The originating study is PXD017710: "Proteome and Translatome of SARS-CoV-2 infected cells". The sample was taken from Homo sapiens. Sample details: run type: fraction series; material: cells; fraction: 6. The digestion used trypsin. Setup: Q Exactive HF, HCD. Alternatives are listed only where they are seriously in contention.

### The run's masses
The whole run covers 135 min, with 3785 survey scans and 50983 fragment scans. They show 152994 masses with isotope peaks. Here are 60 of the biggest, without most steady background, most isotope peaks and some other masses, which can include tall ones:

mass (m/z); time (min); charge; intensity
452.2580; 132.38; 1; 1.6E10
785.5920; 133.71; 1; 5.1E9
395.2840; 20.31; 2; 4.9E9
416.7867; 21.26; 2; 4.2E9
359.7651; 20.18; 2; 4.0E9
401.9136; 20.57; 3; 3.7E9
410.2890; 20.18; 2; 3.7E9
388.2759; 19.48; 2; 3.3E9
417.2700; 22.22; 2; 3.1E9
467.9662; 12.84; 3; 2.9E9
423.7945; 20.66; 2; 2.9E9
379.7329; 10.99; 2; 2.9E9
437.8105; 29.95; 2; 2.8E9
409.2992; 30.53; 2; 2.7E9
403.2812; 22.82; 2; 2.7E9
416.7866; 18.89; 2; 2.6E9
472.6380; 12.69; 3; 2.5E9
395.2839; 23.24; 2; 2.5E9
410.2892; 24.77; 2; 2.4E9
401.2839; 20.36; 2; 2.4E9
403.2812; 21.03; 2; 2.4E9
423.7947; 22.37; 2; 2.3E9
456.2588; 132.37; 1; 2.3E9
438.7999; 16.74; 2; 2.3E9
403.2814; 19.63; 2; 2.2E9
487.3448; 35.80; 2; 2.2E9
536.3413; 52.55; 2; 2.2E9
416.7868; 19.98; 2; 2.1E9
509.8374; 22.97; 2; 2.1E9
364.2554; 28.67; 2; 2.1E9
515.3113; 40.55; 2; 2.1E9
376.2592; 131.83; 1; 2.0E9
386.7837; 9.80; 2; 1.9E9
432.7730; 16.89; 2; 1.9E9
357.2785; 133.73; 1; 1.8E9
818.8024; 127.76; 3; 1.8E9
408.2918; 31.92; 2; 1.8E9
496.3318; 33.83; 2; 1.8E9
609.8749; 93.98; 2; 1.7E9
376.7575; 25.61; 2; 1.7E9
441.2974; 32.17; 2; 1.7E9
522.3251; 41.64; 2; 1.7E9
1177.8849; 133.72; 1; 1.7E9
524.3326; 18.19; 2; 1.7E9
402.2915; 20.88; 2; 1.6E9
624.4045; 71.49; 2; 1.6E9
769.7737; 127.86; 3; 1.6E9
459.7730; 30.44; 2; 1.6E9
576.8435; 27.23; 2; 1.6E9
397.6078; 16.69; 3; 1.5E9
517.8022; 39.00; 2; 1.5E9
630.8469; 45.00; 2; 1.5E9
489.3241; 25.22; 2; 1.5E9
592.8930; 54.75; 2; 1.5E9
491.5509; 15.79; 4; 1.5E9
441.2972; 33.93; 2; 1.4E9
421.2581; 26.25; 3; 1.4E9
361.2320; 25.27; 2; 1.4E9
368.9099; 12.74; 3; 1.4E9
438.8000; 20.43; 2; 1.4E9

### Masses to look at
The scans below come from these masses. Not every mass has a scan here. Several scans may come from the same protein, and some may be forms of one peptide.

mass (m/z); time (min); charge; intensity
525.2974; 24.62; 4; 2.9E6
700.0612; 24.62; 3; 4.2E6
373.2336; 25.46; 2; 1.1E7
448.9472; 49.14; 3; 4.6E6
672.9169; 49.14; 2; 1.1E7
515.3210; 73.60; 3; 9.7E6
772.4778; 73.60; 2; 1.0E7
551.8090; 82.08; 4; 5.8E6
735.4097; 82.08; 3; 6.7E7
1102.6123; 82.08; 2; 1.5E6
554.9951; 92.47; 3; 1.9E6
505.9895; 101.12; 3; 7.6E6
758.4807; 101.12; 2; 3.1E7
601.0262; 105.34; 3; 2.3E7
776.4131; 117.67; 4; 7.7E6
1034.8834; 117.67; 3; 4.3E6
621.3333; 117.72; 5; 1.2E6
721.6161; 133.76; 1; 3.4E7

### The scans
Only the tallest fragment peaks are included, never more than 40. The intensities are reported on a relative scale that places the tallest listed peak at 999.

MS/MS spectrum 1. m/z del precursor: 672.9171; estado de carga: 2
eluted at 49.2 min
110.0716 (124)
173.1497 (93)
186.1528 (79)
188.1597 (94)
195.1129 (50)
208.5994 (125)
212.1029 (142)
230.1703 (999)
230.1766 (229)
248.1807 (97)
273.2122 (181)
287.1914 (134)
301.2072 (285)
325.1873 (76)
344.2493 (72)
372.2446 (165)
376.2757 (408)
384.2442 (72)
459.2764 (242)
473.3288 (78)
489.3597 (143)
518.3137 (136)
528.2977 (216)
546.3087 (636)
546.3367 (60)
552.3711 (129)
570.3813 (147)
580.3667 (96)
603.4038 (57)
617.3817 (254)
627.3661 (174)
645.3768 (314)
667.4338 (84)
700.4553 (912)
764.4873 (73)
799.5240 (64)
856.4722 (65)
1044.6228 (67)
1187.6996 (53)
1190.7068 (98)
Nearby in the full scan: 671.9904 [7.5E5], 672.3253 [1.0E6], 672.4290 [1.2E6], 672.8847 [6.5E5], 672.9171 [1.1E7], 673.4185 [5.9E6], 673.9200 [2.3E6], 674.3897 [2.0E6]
Interpreted peaks: 230.17 = tag ion, 700.46 = y4, 546.31 = b4, 376.28 = y1, 645.38 = b5, 301.21 = b1, 617.38 = a5, 459.28 = b3, 528.30 = b4-H2O, 273.21 = a1, 627.37 = b5-H2O, 372.24 = b2, 489.36 = y2, 212.10 = int(PN), 518.31 = a4, 325.19 = int(PNL), 344.25 = a2, 1044.62 = y8, 856.47 = b7, 799.52 = y5, 603.40 = y3
Top hit: (tmt)-AASSVPNLK(tmt)
How sure: high, 99%
Probably co-isolated: (tmt)-GPPVPPPPK(tmt) [z=2] - 384.24 = b2, 473.33 = y2, 570.38 = y3, 580.37 = b4, 667.43 = y4, 764.49 = y5

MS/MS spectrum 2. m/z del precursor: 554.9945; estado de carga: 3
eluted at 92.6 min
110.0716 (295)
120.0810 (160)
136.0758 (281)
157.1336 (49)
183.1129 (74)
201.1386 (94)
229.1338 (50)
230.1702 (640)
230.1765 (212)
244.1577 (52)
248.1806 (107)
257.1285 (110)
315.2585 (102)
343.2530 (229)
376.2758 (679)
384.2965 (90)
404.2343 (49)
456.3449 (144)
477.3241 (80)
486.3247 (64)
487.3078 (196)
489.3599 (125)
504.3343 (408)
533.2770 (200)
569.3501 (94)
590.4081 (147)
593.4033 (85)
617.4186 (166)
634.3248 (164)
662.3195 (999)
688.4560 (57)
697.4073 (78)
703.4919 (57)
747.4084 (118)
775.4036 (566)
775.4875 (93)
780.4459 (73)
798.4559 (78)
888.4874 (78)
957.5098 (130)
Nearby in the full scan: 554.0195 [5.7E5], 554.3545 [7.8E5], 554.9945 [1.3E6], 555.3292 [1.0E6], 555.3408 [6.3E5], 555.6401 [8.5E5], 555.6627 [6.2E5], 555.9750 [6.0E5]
Interpreted peaks: 662.32 = b4, 376.28 = y1, 230.17 = tag ion, 775.40 = b5, 504.33 = y2, 533.28 = b3, 487.31 = y2-NH3, 617.42 = y3, 634.32 = a4, 957.51 = b7-H2O, 747.41 = a5, 775.49 = y5, 888.49 = b6, 486.32 = y2-H2O, 688.46 = y4, 244.16 = y2-NH3²⁺, 404.23 = b2
Top hit: (tmt)-SSEELLSALQK(tmt)
How sure: high, 99%

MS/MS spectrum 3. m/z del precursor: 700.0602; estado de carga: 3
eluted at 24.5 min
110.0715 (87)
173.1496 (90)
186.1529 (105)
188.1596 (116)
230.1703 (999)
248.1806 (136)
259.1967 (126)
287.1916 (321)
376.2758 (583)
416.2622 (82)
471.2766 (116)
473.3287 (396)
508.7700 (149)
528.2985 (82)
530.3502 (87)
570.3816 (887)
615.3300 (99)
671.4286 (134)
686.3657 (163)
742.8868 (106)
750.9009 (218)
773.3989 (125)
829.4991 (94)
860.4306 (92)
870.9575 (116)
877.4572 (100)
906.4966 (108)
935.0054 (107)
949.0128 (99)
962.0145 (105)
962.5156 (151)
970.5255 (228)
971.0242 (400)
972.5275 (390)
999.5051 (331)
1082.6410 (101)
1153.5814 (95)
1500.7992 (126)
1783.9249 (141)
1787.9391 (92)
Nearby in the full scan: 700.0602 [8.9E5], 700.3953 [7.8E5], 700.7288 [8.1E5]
Interpreted peaks: 230.17 = tag ion, 570.38 = y3, 376.28 = y1, 473.33 = y2, 999.51 = b9-NH3, 287.19 = b1, 686.37 = b6, 508.77 = b9²⁺, 671.43 = y4, 259.20 = a1, 773.40 = b7, 471.28 = b3, 906.50 = y17²⁺, 1082.64 = y9, 615.33 = b5, 1153.58 = b11-NH3, 829.50 = y6, 860.43 = b8, 528.30 = b4
Top hit: (tmt)-GPSGSASSRPGVSATPPK(tmt)
How sure: high, 99%

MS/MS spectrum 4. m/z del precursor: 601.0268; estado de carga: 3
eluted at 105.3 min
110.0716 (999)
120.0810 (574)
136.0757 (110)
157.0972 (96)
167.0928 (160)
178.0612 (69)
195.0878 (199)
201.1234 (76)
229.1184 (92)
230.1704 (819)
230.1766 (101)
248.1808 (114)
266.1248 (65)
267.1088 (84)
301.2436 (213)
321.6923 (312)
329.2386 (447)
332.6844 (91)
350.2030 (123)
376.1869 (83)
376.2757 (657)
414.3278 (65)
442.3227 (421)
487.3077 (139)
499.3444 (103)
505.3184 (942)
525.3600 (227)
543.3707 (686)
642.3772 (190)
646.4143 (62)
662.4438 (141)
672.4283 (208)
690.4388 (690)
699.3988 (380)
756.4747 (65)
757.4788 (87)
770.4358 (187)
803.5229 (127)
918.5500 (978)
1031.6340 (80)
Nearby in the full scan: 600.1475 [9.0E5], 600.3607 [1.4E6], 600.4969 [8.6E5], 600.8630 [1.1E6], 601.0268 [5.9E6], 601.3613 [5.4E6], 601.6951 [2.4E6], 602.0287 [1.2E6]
Interpreted peaks: 110.07 = immonium H, 918.55 = b6, 505.32 = y2, 230.17 = tag ion, 690.44 = b4, 543.37 = b3, 376.28 = y1, 120.08 = immonium F, 329.24 = b1, 442.32 = b2, 699.40 = y4, 321.69 = y3²⁺, 525.36 = b3-H2O, 301.24 = a1, 672.43 = b4-H2O, 195.09 = int(GH), 642.38 = y3, 770.44 = y5, 167.09 = int(GH-CO), 662.44 = a4, 487.31 = y2-H2O, 803.52 = b5, 350.20 = y4²⁺, 229.12 = int(ID), 267.11 = int(HE), 376.19 = int(FID), 1031.63 = b7, 201.12 = int(ID-CO), 266.12 = int(AGH), 414.33 = a2
Top hit: (tmt)-VITFIDLAGHEK(tmt)
How sure: high, 99%

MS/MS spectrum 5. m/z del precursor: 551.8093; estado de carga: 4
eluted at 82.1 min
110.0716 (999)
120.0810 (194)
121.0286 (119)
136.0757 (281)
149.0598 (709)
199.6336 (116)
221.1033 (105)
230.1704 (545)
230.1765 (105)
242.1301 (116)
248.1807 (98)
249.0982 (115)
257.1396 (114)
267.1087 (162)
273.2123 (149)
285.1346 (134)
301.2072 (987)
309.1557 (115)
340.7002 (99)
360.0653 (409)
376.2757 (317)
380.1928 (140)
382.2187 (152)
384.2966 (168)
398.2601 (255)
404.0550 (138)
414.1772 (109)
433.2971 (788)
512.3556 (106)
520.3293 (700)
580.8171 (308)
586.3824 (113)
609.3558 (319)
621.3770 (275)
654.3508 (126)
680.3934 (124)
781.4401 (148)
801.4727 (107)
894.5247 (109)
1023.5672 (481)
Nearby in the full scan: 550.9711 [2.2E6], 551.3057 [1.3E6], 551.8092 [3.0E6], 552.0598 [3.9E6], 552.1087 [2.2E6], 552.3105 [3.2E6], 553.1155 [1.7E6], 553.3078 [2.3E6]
Interpreted peaks: 110.07 = immonium H, 301.21 = b1, 433.30 = y2, 520.33 = y3, 230.17 = tag ion, 1023.57 = b8, 609.36 = b4, 376.28 = y1, 580.82 = b9²⁺, 136.08 = immonium Y, 621.38 = y4, 398.26 = b2, 120.08 = immonium F, 267.11 = int(EH), 273.21 = a1, 781.44 = b6, 380.19 = int(LEH), 285.13 = int(HF), 654.35 = b10²⁺, 680.39 = b5, 249.10 = int(EH-H2O), 309.16 = int(PPN), 257.14 = int(HF-CO), 414.18 = int(EHF), 894.52 = b7
Top hit: (tmt)-APPNATLEHFYLTSGK(tmt)
How sure: high, 99%

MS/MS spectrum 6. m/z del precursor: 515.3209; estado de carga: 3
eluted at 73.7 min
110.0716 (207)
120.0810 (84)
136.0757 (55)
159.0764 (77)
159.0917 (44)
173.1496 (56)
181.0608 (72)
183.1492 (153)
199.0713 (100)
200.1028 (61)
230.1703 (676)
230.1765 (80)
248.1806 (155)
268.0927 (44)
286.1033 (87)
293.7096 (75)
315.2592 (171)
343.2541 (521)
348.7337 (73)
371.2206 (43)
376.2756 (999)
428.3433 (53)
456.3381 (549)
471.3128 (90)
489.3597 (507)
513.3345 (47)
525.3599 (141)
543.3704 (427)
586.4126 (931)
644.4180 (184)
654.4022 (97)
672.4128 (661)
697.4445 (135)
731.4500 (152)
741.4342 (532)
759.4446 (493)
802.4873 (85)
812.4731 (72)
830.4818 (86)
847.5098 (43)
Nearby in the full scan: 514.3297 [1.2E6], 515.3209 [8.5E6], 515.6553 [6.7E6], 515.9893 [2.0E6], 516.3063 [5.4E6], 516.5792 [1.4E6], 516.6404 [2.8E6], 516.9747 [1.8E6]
Interpreted peaks: 376.28 = y1, 586.41 = y3, 230.17 = tag ion, 672.41 = b4, 456.34 = b2, 741.43 = b5-H2O, 343.25 = b1, 489.36 = y2, 759.44 = b5, 543.37 = b3, 644.42 = a4, 315.26 = a1, 731.45 = a5, 525.36 = b3-H2O, 697.44 = y4-NH3, 654.40 = b4-H2O, 830.48 = b6, 802.49 = a6, 159.08 = int(SA), 293.71 = y3²⁺, 812.47 = b6-H2O, 200.10 = int(AQ), 428.34 = a2
Top hit: (tmt)-LLSESAQPLK(tmt)
How sure: high, 99%

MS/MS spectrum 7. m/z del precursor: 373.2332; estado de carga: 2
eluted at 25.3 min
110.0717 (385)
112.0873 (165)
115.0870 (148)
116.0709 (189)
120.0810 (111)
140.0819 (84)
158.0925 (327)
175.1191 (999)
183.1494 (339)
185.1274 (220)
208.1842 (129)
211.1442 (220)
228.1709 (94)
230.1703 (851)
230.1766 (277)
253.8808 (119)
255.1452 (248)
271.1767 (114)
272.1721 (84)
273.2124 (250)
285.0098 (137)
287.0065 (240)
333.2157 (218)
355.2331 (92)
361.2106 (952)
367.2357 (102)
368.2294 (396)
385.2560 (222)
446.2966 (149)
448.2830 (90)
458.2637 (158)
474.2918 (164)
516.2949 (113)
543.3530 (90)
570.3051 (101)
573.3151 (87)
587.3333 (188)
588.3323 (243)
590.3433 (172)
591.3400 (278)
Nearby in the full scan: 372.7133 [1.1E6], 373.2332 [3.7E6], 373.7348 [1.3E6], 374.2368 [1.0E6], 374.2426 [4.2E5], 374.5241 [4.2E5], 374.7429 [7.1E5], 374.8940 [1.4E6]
Interpreted peaks: none made
Top hit: no reliable match

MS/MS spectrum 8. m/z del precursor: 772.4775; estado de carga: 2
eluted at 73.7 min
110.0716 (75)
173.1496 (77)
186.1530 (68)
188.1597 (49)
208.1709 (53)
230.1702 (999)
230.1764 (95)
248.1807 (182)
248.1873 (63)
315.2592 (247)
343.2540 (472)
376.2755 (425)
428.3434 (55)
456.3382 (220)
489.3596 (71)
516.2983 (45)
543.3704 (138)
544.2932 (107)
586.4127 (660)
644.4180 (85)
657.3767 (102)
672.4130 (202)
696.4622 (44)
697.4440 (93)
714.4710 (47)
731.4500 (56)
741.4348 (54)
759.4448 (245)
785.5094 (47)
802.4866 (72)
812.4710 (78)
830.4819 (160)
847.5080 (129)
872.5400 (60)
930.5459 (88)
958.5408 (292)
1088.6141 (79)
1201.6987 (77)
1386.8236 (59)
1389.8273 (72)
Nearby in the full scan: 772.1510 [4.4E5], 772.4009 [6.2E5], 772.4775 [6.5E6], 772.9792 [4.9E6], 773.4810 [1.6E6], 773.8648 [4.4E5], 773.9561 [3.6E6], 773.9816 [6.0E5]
Same neutral mass as scan 6, in a different charge state and at about the same time. Shared peaks include scan 6's b2, b3, b4, b5, b6, y1, y2 and y3.
Interpreted peaks: 230.17 = tag ion, 586.41 = y3, 343.25 = b1, 376.28 = y1, 958.54 = b7, 315.26 = a1, 759.44 = b5, 456.34 = b2, 672.41 = b4, 830.48 = b6, 543.37 = b3, 697.44 = y4-NH3, 930.55 = a7, 644.42 = a4, 1088.61 = y8, 812.47 = b6-H2O, 1201.70 = y9, 802.49 = a6, 489.36 = y2, 872.54 = y6, 731.45 = a5, 428.34 = a2, 741.43 = b5-H2O, 714.47 = y4, 785.51 = y5, 696.46 = y4-H2O
Top hit: (tmt)-LLSESAQPLK(tmt)
How sure: high, 99%

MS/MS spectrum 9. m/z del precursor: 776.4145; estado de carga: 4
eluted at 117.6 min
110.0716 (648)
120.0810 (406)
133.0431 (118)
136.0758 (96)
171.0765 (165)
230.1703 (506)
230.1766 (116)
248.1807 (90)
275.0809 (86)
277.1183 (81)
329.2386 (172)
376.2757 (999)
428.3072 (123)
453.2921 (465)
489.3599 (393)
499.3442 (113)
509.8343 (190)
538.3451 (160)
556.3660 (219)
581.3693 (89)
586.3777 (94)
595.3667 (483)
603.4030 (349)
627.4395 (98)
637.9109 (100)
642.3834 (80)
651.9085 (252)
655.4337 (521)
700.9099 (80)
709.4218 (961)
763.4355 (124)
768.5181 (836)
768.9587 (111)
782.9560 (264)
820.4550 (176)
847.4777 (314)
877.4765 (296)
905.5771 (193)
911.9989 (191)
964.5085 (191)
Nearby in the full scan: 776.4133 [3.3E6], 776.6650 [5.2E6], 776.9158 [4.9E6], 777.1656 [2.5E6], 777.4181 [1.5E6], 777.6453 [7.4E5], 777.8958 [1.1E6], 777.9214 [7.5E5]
Interpreted peaks: 376.28 = y1, 709.42 = b12²⁺, 768.52 = b6, 110.07 = immonium H, 655.43 = b5, 230.17 = tag ion, 595.37 = b10²⁺, 453.29 = b7²⁺, 120.08 = immonium F, 489.36 = y2, 603.40 = y3, 847.48 = b14²⁺, 877.48 = y6, 782.96 = b13²⁺, 651.91 = b11²⁺, 556.37 = b4, 905.58 = b7, 912.00 = b15²⁺, 964.51 = y7, 509.83 = b8²⁺, 820.46 = y5, 329.24 = b1, 538.35 = b9²⁺, 763.44 = y4, 428.31 = b2, 133.04 = immonium C(cam), 499.34 = b3, 627.44 = a5, 586.38 = y3-NH3, 275.08 = int(C(cam)N), 277.12 = int(FE), 700.91 = b12-NH3²⁺
Top hit: (tmt)-VVAGVLHLGNIDFEEAGSTSGGC(cam)NLK(tmt)
How sure: high, 99%

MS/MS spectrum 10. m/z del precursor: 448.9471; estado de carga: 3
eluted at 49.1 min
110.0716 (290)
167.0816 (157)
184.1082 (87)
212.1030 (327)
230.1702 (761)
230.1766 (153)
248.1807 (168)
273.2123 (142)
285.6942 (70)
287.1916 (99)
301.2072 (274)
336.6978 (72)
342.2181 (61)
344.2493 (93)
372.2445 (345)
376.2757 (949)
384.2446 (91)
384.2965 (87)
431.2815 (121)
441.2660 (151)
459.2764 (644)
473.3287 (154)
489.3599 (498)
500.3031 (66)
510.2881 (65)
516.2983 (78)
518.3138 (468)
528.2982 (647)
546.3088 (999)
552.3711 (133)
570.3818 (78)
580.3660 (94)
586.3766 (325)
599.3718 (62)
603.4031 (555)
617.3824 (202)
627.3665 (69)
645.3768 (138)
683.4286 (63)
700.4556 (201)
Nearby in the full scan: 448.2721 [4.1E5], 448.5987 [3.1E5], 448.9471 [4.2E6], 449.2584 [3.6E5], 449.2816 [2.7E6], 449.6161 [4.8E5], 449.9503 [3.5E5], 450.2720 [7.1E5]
Same neutral mass as scan 1, at another charge and at about the same time. Shared peaks include scan 1's b2, b3, b4, b5, y1, y2, y3 and y4.
Interpreted peaks: 546.31 = b4, 376.28 = y1, 230.17 = tag ion, 528.30 = b4-H2O, 459.28 = b3, 603.40 = y3, 489.36 = y2, 518.31 = a4, 372.24 = b2, 212.10 = int(PN), 586.38 = y3-NH3, 301.21 = b1, 617.38 = a5, 700.46 = y4, 441.27 = b3-H2O, 273.21 = a1, 645.38 = b5, 431.28 = a3, 344.25 = a2, 184.11 = int(PN-CO), 627.37 = b5-H2O, 683.43 = y4-NH3, 342.22 = y4-NH3²⁺
Top hit: (tmt)-AASSVPNLK(tmt)
How sure: high, 99%

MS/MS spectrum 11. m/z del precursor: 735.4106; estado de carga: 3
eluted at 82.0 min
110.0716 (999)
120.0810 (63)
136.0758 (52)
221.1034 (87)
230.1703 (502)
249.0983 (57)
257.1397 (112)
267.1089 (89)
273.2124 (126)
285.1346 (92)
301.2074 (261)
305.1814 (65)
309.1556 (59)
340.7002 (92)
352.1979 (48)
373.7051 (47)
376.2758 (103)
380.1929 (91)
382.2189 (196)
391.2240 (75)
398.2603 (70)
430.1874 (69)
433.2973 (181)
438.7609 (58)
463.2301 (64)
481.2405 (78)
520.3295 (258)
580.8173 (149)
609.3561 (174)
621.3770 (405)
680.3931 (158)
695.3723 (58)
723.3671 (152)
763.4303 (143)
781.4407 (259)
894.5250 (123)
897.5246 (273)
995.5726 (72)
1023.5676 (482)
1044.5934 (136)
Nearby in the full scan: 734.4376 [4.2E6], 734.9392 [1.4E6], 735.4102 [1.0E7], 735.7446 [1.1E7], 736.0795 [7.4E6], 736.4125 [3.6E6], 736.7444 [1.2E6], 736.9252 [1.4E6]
Same neutral mass as scan 5, at another charge and at about the same time. Shared peaks include scan 5's b6, b7, b8, b9²⁺, y1, y2, y3 and y4.
Interpreted peaks: 110.07 = immonium H, 230.17 = tag ion, 1023.57 = b8, 621.38 = y4, 897.52 = y6, 301.21 = b1, 781.44 = b6, 520.33 = y3, 433.30 = y2, 609.36 = b4, 680.39 = b5, 580.82 = b9²⁺, 763.43 = b6-H2O, 1044.59 = y7, 273.21 = a1, 894.53 = b7, 257.14 = int(HF-CO), 376.28 = y1, 285.13 = int(HF), 380.19 = int(LEH), 267.11 = int(EH), 481.24 = int(TLEH), 995.57 = a8, 398.26 = b2, 120.08 = immonium F, 309.16 = int(PPN), 249.10 = int(EH-H2O), 136.08 = immonium Y
Top hit: (tmt)-APPNATLEHFYLTSGK(tmt)
How sure: high, 99%

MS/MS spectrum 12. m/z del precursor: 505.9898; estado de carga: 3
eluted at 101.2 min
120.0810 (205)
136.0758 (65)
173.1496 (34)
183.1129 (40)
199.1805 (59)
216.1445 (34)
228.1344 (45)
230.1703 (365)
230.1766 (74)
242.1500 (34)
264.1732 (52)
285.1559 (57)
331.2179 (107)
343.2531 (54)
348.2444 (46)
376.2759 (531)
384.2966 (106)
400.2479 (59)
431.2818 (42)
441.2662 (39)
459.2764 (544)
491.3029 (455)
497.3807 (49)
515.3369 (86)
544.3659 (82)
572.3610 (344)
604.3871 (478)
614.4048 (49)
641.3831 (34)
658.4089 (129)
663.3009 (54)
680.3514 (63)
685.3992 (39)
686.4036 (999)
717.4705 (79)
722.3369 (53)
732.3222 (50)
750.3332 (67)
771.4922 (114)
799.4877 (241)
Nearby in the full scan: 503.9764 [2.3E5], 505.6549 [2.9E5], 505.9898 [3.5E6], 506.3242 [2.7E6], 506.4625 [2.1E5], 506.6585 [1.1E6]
Interpreted peaks: 686.40 = b4, 459.28 = b2, 376.28 = y1, 604.39 = y3, 491.30 = y2, 230.17 = tag ion, 572.36 = b3, 799.49 = b5, 658.41 = a4, 771.49 = a5, 331.22 = b1, 544.37 = a3, 717.47 = y4, 228.13 = int(LN), 431.28 = a2, 441.27 = b2-H2O, 242.15 = int(QL)
Top hit: (tmt)-TQLNLLLDK(tmt)
How sure: high, 99%

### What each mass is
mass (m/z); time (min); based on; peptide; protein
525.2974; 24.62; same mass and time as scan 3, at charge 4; (tmt)-GPSGSASSRPGVSATPPK(tmt); MAP1S
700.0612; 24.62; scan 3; (tmt)-GPSGSASSRPGVSATPPK(tmt); MAP1S
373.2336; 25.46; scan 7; no label; -
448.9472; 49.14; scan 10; (tmt)-AASSVPNLK(tmt); MAP1S
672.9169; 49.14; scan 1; (tmt)-AASSVPNLK(tmt); MAP1S
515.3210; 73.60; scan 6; (tmt)-LLSESAQPLK(tmt); TMX1
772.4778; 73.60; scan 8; (tmt)-LLSESAQPLK(tmt); TMX1
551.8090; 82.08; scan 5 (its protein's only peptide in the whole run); (tmt)-APPNATLEHFYLTSGK(tmt); CERS2 (rests on one peptide)
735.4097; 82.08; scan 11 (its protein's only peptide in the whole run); (tmt)-APPNATLEHFYLTSGK(tmt); CERS2 (rests on one peptide)
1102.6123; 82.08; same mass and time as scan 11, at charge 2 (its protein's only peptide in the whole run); (tmt)-APPNATLEHFYLTSGK(tmt); CERS2 (rests on one peptide)
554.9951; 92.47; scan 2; (tmt)-SSEELLSALQK(tmt); MYO6
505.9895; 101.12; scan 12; (tmt)-TQLNLLLDK(tmt); MYO6
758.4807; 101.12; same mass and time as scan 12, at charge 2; (tmt)-TQLNLLLDK(tmt); MYO6
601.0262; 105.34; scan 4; (tmt)-VITFIDLAGHEK(tmt); GTPBP1
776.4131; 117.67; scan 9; (tmt)-VVAGVLHLGNIDFEEAGSTSGGC(cam)NLK(tmt); MYO6
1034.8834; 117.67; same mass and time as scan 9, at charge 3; (tmt)-VVAGVLHLGNIDFEEAGSTSGGC(cam)NLK(tmt); MYO6
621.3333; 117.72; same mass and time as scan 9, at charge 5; (tmt)-VVAGVLHLGNIDFEEAGSTSGGC(cam)NLK(tmt); MYO6
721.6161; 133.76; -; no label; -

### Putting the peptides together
- Scans 1, 3 and 10: 2 peptides of Microtubule-associated protein 1S (MAP1S, Q66K74). These scans cover residues 544-552 and 927-944 of its 1059 residues.
- Scans 2, 9 and 12: 3 peptides of Unconventional myosin-VI (MYO6, Q9UM54). These scans cover residues 340-365, 649-657 and 905-915 of its 1294 residues.